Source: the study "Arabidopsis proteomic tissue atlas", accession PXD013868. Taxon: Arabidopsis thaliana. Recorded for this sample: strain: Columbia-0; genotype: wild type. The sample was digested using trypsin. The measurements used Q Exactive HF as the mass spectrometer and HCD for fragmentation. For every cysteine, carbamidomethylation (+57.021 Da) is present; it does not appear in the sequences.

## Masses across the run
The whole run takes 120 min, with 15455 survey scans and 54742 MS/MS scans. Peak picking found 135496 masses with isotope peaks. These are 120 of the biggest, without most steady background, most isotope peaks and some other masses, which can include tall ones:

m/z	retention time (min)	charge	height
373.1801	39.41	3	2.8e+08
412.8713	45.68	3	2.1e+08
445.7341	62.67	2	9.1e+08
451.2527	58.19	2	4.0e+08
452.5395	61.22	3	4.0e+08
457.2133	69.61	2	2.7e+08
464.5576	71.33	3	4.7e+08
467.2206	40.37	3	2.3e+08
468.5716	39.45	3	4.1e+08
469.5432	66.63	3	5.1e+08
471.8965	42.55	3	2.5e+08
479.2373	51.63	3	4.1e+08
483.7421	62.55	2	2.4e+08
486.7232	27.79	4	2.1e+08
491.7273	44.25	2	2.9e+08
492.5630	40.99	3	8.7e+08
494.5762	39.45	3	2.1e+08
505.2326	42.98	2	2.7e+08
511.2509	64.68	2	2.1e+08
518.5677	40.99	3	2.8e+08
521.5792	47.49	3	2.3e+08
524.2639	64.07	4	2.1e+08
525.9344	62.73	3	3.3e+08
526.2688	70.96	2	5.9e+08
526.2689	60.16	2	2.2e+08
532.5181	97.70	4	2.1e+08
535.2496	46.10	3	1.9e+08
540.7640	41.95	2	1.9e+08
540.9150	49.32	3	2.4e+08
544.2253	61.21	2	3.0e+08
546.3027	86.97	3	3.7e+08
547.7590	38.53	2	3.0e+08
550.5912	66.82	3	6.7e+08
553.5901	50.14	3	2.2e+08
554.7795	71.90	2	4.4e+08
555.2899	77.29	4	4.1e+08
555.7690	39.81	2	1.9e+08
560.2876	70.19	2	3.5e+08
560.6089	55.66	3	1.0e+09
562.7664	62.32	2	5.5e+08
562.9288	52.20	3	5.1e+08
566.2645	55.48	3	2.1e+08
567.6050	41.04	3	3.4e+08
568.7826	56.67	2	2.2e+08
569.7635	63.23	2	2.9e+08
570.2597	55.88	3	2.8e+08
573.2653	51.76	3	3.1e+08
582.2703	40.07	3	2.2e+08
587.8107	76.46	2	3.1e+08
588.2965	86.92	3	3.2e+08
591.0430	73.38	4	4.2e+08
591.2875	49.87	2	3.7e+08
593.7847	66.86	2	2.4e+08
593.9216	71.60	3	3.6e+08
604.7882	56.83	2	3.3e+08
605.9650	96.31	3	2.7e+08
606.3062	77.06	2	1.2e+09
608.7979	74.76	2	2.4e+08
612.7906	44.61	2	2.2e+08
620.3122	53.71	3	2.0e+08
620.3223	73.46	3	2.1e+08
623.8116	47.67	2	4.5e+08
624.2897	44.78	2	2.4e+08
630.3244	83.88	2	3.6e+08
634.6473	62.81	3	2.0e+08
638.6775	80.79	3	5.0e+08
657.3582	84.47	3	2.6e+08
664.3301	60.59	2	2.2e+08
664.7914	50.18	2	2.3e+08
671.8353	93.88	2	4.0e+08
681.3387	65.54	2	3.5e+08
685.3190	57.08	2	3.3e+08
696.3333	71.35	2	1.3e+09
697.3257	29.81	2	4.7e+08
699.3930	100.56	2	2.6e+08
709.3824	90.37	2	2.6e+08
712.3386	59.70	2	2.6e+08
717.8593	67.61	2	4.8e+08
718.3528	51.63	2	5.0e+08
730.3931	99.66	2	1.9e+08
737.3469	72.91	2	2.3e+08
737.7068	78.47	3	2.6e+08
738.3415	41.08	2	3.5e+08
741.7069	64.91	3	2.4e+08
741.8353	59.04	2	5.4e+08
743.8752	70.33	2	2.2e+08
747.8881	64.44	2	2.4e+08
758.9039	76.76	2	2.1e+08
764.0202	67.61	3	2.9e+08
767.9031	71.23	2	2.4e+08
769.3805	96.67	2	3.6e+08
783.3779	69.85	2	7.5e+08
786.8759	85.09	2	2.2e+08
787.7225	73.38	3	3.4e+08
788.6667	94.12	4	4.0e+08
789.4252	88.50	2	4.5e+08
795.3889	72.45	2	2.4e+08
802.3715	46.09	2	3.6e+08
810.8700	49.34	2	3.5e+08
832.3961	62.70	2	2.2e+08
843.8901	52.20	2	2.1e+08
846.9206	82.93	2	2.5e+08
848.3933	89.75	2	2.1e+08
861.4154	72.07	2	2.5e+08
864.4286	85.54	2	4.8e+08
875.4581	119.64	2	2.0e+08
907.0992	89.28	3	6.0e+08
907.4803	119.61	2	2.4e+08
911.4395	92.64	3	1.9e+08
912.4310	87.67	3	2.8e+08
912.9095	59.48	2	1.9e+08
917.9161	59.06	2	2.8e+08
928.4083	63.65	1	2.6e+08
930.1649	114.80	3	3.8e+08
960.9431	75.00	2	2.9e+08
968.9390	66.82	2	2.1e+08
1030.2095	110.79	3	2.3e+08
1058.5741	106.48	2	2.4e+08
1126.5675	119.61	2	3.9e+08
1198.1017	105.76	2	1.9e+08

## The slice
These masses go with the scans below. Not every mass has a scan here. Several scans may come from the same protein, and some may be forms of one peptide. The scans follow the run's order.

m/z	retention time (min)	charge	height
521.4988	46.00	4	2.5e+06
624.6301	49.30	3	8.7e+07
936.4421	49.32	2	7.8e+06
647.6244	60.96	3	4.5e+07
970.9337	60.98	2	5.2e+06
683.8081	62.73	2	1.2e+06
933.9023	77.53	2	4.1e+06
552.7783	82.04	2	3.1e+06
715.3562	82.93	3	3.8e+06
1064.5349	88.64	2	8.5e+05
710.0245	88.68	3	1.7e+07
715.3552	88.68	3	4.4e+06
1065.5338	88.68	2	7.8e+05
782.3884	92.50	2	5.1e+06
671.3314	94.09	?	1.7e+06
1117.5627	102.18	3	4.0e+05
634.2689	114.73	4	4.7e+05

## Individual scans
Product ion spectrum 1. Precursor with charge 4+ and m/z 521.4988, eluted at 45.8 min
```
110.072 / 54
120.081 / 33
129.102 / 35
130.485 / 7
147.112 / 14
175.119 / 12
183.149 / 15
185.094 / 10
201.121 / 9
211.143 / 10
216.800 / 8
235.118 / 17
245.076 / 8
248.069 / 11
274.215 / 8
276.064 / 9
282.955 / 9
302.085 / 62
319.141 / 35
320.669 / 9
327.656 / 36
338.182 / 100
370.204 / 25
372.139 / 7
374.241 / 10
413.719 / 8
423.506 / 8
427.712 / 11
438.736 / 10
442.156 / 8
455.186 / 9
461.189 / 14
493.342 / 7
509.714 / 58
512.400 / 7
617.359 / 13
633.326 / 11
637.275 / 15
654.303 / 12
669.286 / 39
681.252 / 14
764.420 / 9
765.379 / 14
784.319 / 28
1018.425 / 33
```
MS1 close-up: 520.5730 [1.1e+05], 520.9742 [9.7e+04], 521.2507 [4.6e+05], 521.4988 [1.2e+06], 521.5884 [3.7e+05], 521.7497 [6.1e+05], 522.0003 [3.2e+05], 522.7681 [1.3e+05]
Ion assignments:
| m/z | ion |
|---|---|
| 110.072 | imm H |
| 175.119 | y1 |
| 183.149 | internal PL-CO |
| 185.094 | internal SP |
| 201.121 | internal IS |
| 211.143 | internal PL |
| 235.118 | internal PH |
| 245.076 | internal ED |
| 248.069 | internal CD-CO |
| 276.064 | internal CD |
| 319.141 | b5-NH3++ |
| 327.656 | b5++ |
| 338.182 | y2 |
| 427.712 | b7++ |
| 461.189 | y7++ |
| 509.714 | y8++ |
| 637.275 | b5-NH3 |
| 654.303 | b5 |
| 669.286 | y5 |
| 681.252 | internal PHDSED |
| 784.319 | y6 |
| 1018.425 | y8 |
Ranked matches:
- KLHCDISPLPHDSEDYR via the M+1 peak | near certain, 99%

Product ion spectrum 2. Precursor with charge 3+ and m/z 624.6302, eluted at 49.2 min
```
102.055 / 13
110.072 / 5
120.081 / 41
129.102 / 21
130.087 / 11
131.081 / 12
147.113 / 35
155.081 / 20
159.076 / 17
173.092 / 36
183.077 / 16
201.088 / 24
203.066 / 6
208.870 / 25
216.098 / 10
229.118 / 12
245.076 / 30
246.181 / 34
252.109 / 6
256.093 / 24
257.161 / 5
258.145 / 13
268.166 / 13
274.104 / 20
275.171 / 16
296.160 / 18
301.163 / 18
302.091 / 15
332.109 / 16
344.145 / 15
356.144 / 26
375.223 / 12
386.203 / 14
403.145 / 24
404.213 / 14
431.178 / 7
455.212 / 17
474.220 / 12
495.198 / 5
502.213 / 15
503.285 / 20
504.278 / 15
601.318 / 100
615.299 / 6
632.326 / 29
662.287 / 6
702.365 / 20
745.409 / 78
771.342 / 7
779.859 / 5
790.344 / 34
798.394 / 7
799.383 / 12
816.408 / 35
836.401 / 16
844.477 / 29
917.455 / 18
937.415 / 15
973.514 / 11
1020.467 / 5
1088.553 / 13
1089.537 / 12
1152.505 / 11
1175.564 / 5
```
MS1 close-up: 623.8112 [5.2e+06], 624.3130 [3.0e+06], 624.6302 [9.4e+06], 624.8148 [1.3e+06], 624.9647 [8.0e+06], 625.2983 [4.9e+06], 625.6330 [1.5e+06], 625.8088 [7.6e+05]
Ion assignments:
| m/z | ion |
|---|---|
| 102.055 | a1 |
| 110.072 | imm H |
| 120.081 | imm F |
| 129.102 | y1-H2O |
| 130.087 | y1-NH3 |
| 147.113 | y1 |
| 173.092 | a2 |
| 183.077 | b2-H2O |
| 201.088 | b2 |
| 216.098 | internal TN |
| 229.118 | internal LD |
| 246.181 | y2 |
| 252.109 | internal NH |
| 296.160 | b3-H2O |
| 301.163 | y5++ |
| 356.144 | internal PEE |
| 375.223 | y3 |
| 455.212 | internal PEEV |
| 495.198 | internal DNHQ |
| 601.318 | y5 |
| 662.287 | b6-H2O |
| 702.365 | y6 |
| 771.342 | y13-NH3++ |
| 779.859 | y13++ |
| 790.344 | b7-H2O |
| 798.394 | y7-H2O |
| 799.383 | y7-NH3 |
| 816.408 | y7 |
| 836.401 | y14++ |
| 917.455 | y8 |
| 937.415 | b8-H2O |
| 1152.505 | b10-H2O |
| 1175.564 | y10-NH3 |
Ranked matches:
- EALDNHQFTNTPEEVK | near certain, 99%
Probable second peptide in the scan: ASDEVLEVEQK (2+), giving b2 159.076, b3 274.104, y2 275.171, b4 403.145, y3 404.213, b5 502.213, y4 503.285, b6 615.299, y5 632.326, y6 745.409, y7 844.477, y8 973.514

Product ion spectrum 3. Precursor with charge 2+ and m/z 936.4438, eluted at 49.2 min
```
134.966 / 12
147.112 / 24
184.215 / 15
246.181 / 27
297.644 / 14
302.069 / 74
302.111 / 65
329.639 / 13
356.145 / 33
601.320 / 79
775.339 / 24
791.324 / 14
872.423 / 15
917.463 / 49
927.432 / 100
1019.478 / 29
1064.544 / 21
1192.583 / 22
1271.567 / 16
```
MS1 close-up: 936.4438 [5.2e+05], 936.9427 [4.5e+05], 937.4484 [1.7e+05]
Same neutral mass as scan 2, at another charge and at about the same time. Recurring here: that scan's y1, y2, y5 and y8.
Ion assignments:
| m/z | ion |
|---|---|
| 147.112 | y1 |
| 246.181 | y2 |
| 356.145 | internal PEE |
| 601.320 | y5 |
| 791.324 | b7-NH3 |
| 917.463 | y8 |
| 927.432 | precursor-H2O++ |
| 1192.583 | y10 |
| 1271.567 | b11 |
Ranked matches:
- EALDNHQFTNTPEEVK | very likely, 90%

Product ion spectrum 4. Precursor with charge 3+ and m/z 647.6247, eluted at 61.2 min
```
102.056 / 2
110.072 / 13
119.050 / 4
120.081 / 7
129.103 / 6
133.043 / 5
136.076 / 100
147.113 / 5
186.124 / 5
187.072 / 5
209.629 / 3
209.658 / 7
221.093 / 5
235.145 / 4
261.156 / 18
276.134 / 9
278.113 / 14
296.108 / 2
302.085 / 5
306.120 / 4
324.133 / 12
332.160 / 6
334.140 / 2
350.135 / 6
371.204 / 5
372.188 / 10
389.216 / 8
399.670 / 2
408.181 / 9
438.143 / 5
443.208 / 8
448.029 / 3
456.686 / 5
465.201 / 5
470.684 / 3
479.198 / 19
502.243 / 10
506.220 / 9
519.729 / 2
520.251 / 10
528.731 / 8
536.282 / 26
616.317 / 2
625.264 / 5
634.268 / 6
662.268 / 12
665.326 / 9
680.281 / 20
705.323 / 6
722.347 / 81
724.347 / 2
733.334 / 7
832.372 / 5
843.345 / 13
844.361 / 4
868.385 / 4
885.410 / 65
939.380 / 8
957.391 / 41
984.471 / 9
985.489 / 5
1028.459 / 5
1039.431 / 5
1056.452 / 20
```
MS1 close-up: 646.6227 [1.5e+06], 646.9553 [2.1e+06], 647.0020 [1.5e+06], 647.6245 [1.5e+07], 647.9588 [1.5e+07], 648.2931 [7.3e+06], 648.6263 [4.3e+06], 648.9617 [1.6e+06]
Ion assignments:
| m/z | ion |
|---|---|
| 102.056 | a1 |
| 110.072 | imm H |
| 120.081 | imm F |
| 129.103 | y1-H2O |
| 133.043 | imm C(cam) |
| 136.076 | imm Y |
| 147.113 | y1 |
| 187.072 | b2 |
| 221.093 | internal YG |
| 261.156 | y2 |
| 276.134 | internal FQ |
| 278.113 | internal YN |
| 306.120 | b3-H2O |
| 324.133 | b3 |
| 334.140 | internal GEF |
| 350.135 | internal YGE |
| 371.204 | y3-H2O |
| 372.188 | y3-NH3 |
| 389.216 | y3 |
| 438.143 | internal CYN |
| 443.208 | y7++ |
| 470.684 | b8-NH3++ |
| 479.198 | b8++ |
| 502.243 | b5-H2O |
| 519.729 | b9-H2O++ |
| 520.251 | b5 |
| 528.731 | b9++ |
| 536.282 | y4 |
| 634.268 | internal PVCYN |
| 662.268 | b6-H2O |
| 665.326 | y5 |
| 680.281 | b6 |
| 705.323 | y6-NH3 |
| 722.347 | y6 |
| 733.334 | internal PVCYNV |
| 843.345 | b7 |
| 868.385 | y7-NH3 |
| 885.410 | y7 |
| 939.380 | b8-H2O |
| 957.391 | b8 |
| 984.471 | y8 |
| 1028.459 | a9 |
| 1039.431 | b9-NH3 |
| 1056.452 | b9 |
Ranked matches:
- EGHPVCYNVYGEFQNK | near certain, 99%

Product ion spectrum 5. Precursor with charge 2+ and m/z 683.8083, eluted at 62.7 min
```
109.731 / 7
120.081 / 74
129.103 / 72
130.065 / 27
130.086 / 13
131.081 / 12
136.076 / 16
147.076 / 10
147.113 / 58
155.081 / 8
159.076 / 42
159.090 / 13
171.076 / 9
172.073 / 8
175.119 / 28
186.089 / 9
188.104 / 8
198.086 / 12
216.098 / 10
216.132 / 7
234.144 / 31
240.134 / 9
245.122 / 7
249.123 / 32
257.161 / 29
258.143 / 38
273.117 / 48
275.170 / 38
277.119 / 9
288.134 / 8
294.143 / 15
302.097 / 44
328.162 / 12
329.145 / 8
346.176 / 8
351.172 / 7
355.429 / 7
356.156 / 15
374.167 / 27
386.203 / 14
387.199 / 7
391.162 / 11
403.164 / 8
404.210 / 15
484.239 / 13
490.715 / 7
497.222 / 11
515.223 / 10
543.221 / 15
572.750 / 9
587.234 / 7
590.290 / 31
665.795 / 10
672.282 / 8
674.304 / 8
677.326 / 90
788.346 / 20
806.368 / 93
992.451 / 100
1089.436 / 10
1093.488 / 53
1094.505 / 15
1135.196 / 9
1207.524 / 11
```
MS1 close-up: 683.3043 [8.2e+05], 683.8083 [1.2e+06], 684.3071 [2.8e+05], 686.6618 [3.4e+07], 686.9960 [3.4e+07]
Ion assignments:
| m/z | ion |
|---|---|
| 129.103 | y1-H2O |
| 130.086 | y1-NH3 |
| 131.081 | a2 |
| 147.113 | y1 |
| 159.076 | b2 |
| 159.090 | imm W |
| 172.073 | internal GN |
| 188.104 | internal NT-CO |
| 198.086 | internal NT-H2O |
| 216.098 | internal NT |
| 245.122 | a3 |
| 257.161 | y2-H2O |
| 258.143 | y2-NH3 |
| 273.117 | b3 |
| 275.170 | y2 |
| 288.134 | internal TW |
| 356.156 | b4-H2O |
| 374.167 | b4 |
| 386.203 | y3-H2O |
| 404.210 | y3 |
| 543.221 | b5-NH3 |
| 590.290 | y4 |
| 674.304 | precursor-H2O++ |
| 677.326 | y5 |
| 788.346 | y6-H2O |
| 806.368 | y6 |
| 992.451 | y7 |
| 1093.488 | y8 |
| 1207.524 | y9 |
Ranked matches:
- TGNTWESWEQK via the M+1 peak | near certain, 99%

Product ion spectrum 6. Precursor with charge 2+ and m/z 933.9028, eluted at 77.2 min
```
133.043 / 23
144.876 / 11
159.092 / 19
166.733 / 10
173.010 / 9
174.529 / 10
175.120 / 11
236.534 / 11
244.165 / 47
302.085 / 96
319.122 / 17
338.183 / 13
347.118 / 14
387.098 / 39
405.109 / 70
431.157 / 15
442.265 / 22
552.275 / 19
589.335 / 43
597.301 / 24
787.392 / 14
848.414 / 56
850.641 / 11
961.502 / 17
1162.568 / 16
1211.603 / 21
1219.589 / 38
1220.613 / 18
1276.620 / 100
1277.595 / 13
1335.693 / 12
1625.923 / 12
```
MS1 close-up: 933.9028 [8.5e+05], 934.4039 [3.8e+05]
Ion assignments:
| m/z | ion |
|---|---|
| 133.043 | imm C(cam) |
| 159.092 | imm W |
| 244.165 | y2 |
| 319.122 | internal CW-CO |
| 347.118 | internal CW |
| 387.098 | b3-H2O |
| 405.109 | b3 |
| 442.265 | y4 |
| 589.335 | y5 |
| 848.414 | y8 |
| 961.502 | y9 |
| 1162.568 | y11 |
| 1219.589 | y12 |
| 1276.620 | y13 |
Ranked matches:
- EDCWGGSNLGSDFPTPK | near certain, 99%

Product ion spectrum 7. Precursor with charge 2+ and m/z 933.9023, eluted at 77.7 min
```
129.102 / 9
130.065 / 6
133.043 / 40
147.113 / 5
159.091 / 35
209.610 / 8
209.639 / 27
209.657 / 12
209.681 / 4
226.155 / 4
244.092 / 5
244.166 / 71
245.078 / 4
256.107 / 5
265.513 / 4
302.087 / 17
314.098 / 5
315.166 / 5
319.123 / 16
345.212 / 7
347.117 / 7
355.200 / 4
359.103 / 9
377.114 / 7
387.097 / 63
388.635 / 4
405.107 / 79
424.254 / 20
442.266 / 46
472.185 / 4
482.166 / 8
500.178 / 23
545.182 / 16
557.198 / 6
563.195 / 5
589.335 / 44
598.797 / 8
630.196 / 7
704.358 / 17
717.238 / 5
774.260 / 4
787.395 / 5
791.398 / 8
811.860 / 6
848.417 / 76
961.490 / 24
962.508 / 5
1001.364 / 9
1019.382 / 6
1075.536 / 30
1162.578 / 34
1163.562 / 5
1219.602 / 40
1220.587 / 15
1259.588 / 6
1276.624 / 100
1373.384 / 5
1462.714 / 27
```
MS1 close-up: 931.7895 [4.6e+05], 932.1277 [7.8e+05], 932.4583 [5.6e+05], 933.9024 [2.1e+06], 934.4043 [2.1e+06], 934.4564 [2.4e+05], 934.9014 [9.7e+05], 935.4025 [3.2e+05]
The same precursor as scan 6. Shared peaks include that scan's y2, y4, y5, y8, y9, y11, y12 and y13.
Ion assignments:
| m/z | ion |
|---|---|
| 129.102 | y1-H2O |
| 133.043 | imm C(cam) |
| 147.113 | y1 |
| 159.091 | imm W |
| 226.155 | y2-H2O |
| 244.166 | y2 |
| 245.078 | b2 |
| 315.166 | internal SNL |
| 319.123 | internal CW-CO |
| 345.212 | y3 |
| 347.117 | internal CW |
| 377.114 | a3 |
| 387.097 | b3-H2O |
| 405.107 | b3 |
| 424.254 | y4-H2O |
| 442.266 | y4 |
| 589.335 | y5 |
| 630.196 | b5-H2O |
| 704.358 | y6 |
| 774.260 | b7-H2O |
| 791.398 | y7 |
| 811.860 | y15++ |
| 848.417 | y8 |
| 961.490 | y9 |
| 1001.364 | b9-H2O |
| 1019.382 | b9 |
| 1075.536 | y10 |
| 1162.578 | y11 |
| 1219.602 | y12 |
| 1259.588 | y13-NH3 |
| 1276.624 | y13 |
| 1462.714 | y14 |
Ranked matches:
- EDCWGGSNLGSDFPTPK | near certain, 99%

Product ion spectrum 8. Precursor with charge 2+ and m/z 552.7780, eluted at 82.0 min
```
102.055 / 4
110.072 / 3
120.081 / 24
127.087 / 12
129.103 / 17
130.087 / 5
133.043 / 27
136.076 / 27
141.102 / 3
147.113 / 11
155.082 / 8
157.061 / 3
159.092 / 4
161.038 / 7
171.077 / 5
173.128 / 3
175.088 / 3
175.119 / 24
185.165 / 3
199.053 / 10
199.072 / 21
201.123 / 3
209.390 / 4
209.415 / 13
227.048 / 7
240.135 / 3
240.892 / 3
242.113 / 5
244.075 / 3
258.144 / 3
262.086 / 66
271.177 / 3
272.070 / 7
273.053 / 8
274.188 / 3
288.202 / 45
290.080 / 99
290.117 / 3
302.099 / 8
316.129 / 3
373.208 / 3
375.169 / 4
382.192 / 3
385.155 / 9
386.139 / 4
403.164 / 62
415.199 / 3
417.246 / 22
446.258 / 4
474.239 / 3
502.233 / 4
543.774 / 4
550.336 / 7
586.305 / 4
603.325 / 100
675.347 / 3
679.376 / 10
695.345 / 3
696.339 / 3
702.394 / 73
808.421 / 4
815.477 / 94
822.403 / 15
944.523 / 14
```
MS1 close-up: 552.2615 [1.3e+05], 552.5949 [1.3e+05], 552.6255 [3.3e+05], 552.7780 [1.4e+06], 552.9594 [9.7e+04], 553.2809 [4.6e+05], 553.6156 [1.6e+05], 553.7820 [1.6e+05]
Ion assignments:
| m/z | ion |
|---|---|
| 102.055 | imm E |
| 133.043 | a1 |
| 159.092 | imm W |
| 175.119 | y1 |
| 262.086 | a2 |
| 271.177 | y2-NH3 |
| 272.070 | b2-H2O |
| 288.202 | y2 |
| 290.080 | b2 |
| 316.129 | internal WE |
| 375.169 | a3 |
| 385.155 | b3-H2O |
| 403.164 | b3 |
| 415.199 | internal VWE |
| 417.246 | y3 |
| 474.239 | a4 |
| 502.233 | b4 |
| 543.774 | precursor-H2O++ |
| 603.325 | y4 |
| 702.394 | y5 |
| 815.477 | y6 |
| 944.523 | y7 |
Ranked matches:
- CELVWEIR | near certain, 99%

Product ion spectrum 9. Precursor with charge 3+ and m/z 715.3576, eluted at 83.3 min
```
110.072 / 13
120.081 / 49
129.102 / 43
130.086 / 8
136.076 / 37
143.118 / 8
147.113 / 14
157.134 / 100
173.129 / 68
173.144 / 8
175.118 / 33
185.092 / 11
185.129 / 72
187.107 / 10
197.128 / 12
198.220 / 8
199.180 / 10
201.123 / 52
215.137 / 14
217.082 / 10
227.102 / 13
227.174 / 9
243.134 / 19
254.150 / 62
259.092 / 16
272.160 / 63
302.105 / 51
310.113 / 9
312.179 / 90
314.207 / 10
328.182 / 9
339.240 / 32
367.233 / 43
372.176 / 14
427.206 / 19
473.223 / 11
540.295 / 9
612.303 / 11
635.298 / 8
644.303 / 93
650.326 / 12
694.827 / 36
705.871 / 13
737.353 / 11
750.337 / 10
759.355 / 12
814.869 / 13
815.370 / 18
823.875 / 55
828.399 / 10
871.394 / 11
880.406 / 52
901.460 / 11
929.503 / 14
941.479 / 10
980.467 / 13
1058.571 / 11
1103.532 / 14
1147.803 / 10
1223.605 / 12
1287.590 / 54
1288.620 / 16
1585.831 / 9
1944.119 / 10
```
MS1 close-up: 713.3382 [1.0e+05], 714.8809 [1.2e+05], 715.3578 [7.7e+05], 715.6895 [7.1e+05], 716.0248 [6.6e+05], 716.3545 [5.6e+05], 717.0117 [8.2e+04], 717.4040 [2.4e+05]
Ion assignments:
| m/z | ion |
|---|---|
| 110.072 | imm H |
| 157.134 | a2 |
| 173.129 | internal LS-CO |
| 175.118 | y1 |
| 185.092 | internal PS |
| 185.129 | b2 |
| 199.180 | internal IL-CO |
| 201.123 | internal LS |
| 217.082 | internal DT |
| 227.174 | internal IL |
| 243.134 | internal LE |
| 254.150 | b3-H2O |
| 259.092 | internal EE |
| 272.160 | b3 |
| 312.179 | y2 |
| 314.207 | internal LSI |
| 367.233 | b4-H2O |
| 372.176 | internal LEE |
| 427.206 | y3 |
| 473.223 | internal LEET |
| 540.295 | y4 |
| 612.303 | y11-CH4SO++ |
| 635.298 | y11-H2O++ |
| 644.303 | y11++ |
| 694.827 | y12++ |
| 750.337 | y13-H2O++ |
| 759.355 | y13++ |
| 814.869 | y14-H2O++ |
| 815.370 | y14-NH3++ |
| 823.875 | y14++ |
| 871.394 | y15-H2O++ |
| 880.406 | y15++ |
| 901.460 | y7 |
| 980.467 | y17++ |
| 1103.532 | y9 |
| 1223.605 | y11-CH4SO |
| 1287.590 | y11 |
Ranked matches:
- ALSILEETPSSDTM[Oxidation]LLDHR | near certain, 99%

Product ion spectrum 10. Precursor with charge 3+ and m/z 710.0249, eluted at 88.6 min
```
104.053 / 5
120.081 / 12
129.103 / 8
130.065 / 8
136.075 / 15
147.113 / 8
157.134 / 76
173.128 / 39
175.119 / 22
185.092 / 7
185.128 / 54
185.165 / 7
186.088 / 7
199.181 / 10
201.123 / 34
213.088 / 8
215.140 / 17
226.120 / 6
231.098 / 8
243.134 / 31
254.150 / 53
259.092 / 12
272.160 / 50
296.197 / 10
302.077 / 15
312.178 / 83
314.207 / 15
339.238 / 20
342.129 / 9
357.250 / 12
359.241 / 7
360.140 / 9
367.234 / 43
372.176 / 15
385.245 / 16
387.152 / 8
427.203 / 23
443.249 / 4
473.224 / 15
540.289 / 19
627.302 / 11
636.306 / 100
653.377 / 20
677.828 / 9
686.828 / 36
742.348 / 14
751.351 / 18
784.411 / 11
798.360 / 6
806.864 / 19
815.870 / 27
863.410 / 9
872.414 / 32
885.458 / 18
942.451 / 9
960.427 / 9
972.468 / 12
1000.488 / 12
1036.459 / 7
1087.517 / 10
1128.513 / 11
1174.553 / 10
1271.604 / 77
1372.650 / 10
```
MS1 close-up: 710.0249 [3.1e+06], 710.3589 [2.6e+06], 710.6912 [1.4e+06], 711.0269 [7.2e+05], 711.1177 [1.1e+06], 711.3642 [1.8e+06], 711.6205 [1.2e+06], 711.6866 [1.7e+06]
Compared with scan 9, this peptide measures about 16.00 Da lighter. The peaks in common include that scan's b2, b3, y1, y2, y3 and y4. Shifted by that mass, divided by the ion's charge: that scan's y7 to 885.458, y9 to 1087.517, y11 to 1271.604, y11++ to 636.306, y12++ to 686.828.
Ion assignments:
| m/z | ion |
|---|---|
| 104.053 | imm M |
| 157.134 | a2 |
| 173.128 | internal LS-CO |
| 175.119 | y1 |
| 185.092 | internal PS |
| 185.128 | b2 |
| 201.123 | internal LS |
| 213.088 | internal ET-H2O |
| 215.140 | internal LE-CO |
| 231.098 | internal ET |
| 243.134 | internal LE |
| 254.150 | b3-H2O |
| 259.092 | internal EE |
| 272.160 | b3 |
| 296.197 | internal LSI-H2O |
| 312.178 | y2 |
| 314.207 | internal LSI |
| 342.129 | internal EET-H2O |
| 357.250 | a4 |
| 360.140 | internal EET |
| 367.234 | b4-H2O |
| 372.176 | internal LEE |
| 385.245 | b4 |
| 387.152 | internal PSSD |
| 427.203 | y3 |
| 443.249 | internal SILE |
| 473.224 | internal LEET |
| 540.289 | y4 |
| 627.302 | y11-H2O++ |
| 636.306 | y11++ |
| 653.377 | y5 |
| 677.828 | y12-H2O++ |
| 686.828 | y12++ |
| 742.348 | y13-H2O++ |
| 751.351 | y13++ |
| 784.411 | y6 |
| 806.864 | y14-H2O++ |
| 815.870 | y14++ |
| 863.410 | y15-H2O++ |
| 872.414 | y15++ |
| 885.458 | y7 |
| 972.468 | y17++ |
| 1000.488 | y8 |
| 1087.517 | y9 |
| 1174.553 | y10 |
| 1271.604 | y11 |
| 1372.650 | y12 |
Ranked matches:
- ALSILEETPSSDTMLLDHR | near certain, 99%

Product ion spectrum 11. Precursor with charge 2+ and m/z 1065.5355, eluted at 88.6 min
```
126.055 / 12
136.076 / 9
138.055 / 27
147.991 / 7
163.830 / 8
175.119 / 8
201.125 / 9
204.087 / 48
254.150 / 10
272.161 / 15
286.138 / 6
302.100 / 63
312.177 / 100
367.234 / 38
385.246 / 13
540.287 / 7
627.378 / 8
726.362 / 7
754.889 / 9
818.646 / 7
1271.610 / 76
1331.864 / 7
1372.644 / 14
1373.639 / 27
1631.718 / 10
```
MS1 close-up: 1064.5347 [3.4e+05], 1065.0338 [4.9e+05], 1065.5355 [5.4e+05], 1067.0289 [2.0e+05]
Ion assignments:
| m/z | ion |
|---|---|
| 175.119 | y1 |
| 201.125 | internal LS |
| 254.150 | b3-H2O |
| 272.161 | b3 |
| 286.138 | internal TPS |
| 312.177 | y2 |
| 367.234 | b4-H2O |
| 385.246 | b4 |
| 540.287 | y4 |
| 627.378 | b6 |
| 1271.610 | y11 |
| 1372.644 | y12 |
| 1373.639 | y12 M+1 |
Ranked matches:
- ALSILEETPSSDTMLLDHR via the M+2 peak | very likely, 90%

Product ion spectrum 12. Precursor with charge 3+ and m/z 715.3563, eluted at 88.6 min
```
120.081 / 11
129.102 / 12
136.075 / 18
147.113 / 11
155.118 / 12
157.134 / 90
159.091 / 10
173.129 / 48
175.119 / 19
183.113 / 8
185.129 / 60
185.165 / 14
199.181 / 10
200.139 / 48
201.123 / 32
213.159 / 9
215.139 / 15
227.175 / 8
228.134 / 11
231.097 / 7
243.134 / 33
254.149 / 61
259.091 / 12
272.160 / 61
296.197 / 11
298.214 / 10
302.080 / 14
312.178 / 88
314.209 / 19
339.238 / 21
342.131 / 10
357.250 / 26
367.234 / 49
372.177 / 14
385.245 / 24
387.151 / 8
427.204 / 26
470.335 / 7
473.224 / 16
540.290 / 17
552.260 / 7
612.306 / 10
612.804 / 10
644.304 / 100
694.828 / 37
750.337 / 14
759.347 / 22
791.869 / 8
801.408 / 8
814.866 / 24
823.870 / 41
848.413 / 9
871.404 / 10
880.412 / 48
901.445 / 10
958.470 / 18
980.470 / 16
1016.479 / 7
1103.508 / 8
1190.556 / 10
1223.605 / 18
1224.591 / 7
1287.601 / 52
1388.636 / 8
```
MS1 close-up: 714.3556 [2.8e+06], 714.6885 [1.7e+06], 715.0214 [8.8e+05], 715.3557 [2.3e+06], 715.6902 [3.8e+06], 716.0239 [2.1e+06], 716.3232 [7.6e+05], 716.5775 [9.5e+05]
Same precursor as scan 9, but 5 min later. Recurring here: that scan's y9, y11, y11++, y12++, y13++, y14++, y15++ and y17++.
Ion assignments:
| m/z | ion |
|---|---|
| 157.134 | a2 |
| 173.129 | internal LS-CO |
| 175.119 | y1 |
| 183.113 | internal LS-H2O |
| 185.129 | b2 |
| 199.181 | internal IL-CO |
| 201.123 | internal LS |
| 215.139 | internal LE-CO |
| 227.175 | internal IL |
| 231.097 | internal ET |
| 243.134 | internal LE |
| 254.149 | b3-H2O |
| 259.091 | internal EE |
| 272.160 | b3 |
| 296.197 | internal LSI-H2O |
| 312.178 | y2 |
| 314.209 | internal LSI |
| 357.250 | a4 |
| 367.234 | b4-H2O |
| 372.177 | internal LEE |
| 385.245 | b4 |
| 387.151 | internal PSSD |
| 427.204 | y3 |
| 473.224 | internal LEET |
| 540.290 | y4 |
| 552.260 | y9++ |
| 612.306 | y11-CH4SO++ |
| 612.804 | y11-CH4SO++ M+1 |
| 644.304 | y11++ |
| 694.828 | y12++ |
| 750.337 | y13-H2O++ |
| 759.347 | y13++ |
| 791.869 | y14-CH4SO++ |
| 814.866 | y14-H2O++ |
| 823.870 | y14++ |
| 848.413 | y15-CH4SO++ |
| 871.404 | y15-H2O++ |
| 880.412 | y15++ |
| 980.470 | y17++ |
| 1016.479 | y8 |
| 1103.508 | y9 |
| 1190.556 | y10 |
| 1223.605 | y11-CH4SO |
| 1287.601 | y11 |
| 1388.636 | y12 |
Ranked matches:
- ALSILEETPSSDTM[Oxidation]LLDHR | near certain, 99%

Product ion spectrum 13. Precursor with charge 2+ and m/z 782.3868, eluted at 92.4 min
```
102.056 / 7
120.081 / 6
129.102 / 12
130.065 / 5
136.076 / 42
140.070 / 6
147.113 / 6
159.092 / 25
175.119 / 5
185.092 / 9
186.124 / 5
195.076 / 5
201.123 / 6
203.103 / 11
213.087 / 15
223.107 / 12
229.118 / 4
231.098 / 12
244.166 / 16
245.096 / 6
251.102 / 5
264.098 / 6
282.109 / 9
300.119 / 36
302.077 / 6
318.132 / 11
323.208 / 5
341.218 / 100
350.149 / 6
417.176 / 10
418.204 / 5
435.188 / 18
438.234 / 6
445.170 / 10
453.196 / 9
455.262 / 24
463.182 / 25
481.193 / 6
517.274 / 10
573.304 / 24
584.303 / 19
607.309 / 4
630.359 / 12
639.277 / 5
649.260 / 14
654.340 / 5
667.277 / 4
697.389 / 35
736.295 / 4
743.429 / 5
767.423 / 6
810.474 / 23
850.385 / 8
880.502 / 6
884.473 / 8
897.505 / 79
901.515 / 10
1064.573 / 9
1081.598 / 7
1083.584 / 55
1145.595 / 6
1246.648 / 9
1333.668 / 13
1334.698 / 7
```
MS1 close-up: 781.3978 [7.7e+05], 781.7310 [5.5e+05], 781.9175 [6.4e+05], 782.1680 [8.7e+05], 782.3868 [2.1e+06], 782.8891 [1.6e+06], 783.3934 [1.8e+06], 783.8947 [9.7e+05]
Ion assignments:
| m/z | ion |
|---|---|
| 102.056 | a1 |
| 129.102 | y1-H2O |
| 136.076 | imm Y |
| 147.113 | y1 |
| 159.092 | imm W |
| 201.123 | internal SL |
| 203.103 | a2 |
| 213.087 | b2-H2O |
| 223.107 | internal SY-CO |
| 231.098 | b2 |
| 244.166 | y2 |
| 251.102 | internal SY |
| 300.119 | b3-H2O |
| 318.132 | b3 |
| 323.208 | y3-H2O |
| 341.218 | y3 |
| 350.149 | internal YW |
| 438.234 | y4-NH3 |
| 453.196 | a4 |
| 455.262 | y4 |
| 463.182 | b4-H2O |
| 481.193 | b4 |
| 584.303 | y5 |
| 639.277 | a5 |
| 649.260 | b5-H2O |
| 667.277 | b5 |
| 697.389 | y6 |
| 736.295 | b6-H2O |
| 810.474 | y7 |
| 897.505 | y8 |
| 1083.584 | y9 |
| 1246.648 | y10 |
| 1333.668 | y11 |
Ranked matches:
- ETSYWSLLENPPK | near certain, 99%

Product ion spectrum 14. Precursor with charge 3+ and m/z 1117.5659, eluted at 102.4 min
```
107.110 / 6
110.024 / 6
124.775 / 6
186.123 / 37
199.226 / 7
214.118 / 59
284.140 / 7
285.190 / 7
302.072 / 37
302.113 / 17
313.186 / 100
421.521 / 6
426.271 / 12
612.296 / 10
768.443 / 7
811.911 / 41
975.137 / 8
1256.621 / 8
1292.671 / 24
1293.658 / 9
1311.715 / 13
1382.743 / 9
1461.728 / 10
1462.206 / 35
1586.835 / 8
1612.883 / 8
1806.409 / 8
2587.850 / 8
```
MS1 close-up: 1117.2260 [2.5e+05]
Ion assignments: nothing assigned
Ranked matches: no confident match

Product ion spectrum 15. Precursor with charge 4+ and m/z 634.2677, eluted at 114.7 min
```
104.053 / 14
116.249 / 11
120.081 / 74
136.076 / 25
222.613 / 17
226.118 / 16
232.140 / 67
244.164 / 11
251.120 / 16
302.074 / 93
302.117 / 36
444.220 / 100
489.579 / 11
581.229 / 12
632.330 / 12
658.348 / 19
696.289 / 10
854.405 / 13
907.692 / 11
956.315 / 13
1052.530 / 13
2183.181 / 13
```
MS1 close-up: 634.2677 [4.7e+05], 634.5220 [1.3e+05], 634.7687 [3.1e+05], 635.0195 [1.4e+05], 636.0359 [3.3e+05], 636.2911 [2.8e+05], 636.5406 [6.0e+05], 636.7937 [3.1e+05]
Ion assignments: nothing assigned
Ranked matches: no peptide assigned

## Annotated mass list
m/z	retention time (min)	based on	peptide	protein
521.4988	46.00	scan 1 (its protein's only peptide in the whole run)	KLHCDISPLPHDSEDYR via the M+1 peak	PARP1 (rests on one peptide)
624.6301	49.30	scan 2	EALDNHQFTNTPEEVK	PATL3
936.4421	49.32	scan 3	EALDNHQFTNTPEEVK	PATL3
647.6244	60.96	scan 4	EGHPVCYNVYGEFQNK	PATL3
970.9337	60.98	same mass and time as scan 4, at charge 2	EGHPVCYNVYGEFQNK	PATL3
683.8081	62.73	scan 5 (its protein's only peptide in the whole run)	TGNTWESWEQK via the M+1 peak	PARP1 (rests on one peptide)
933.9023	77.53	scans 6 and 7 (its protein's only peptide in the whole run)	EDCWGGSNLGSDFPTPK	CLPX1 (rests on one peptide)
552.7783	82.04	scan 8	CELVWEIR	PATL3
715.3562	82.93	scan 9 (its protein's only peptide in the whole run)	ALSILEETPSSDTM[Oxidation]LLDHR	RMD5 (rests on one peptide)
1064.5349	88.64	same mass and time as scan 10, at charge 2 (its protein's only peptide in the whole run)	ALSILEETPSSDTMLLDHR	RMD5 (rests on one peptide)
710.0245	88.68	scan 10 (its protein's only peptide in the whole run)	ALSILEETPSSDTMLLDHR	RMD5 (rests on one peptide)
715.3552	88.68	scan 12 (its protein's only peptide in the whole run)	ALSILEETPSSDTM[Oxidation]LLDHR	RMD5 (rests on one peptide)
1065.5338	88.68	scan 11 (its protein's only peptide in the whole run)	ALSILEETPSSDTMLLDHR via the M+2 peak	RMD5 (rests on one peptide)
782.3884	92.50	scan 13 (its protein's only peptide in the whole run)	ETSYWSLLENPPK	Uncharacterized protein F22O6_50 (Q9SVD8) (rests on one peptide)
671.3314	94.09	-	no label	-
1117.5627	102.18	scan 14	no label	-
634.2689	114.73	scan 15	no label	-

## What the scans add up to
- Scans 1 and 5: 2 peptides of Poly [ADP-ribose] polymerase 1 (PARP1, Q9ZP54). These scans cover residues 591-601 and 766-782 of its 983 residues.
- Scans 2, 3, 4 and 8: 3 peptides of Patellin-3 (PATL3, Q56Z59). These scans cover residues 136-151, 221-236 and 410-417 of its 490 residues.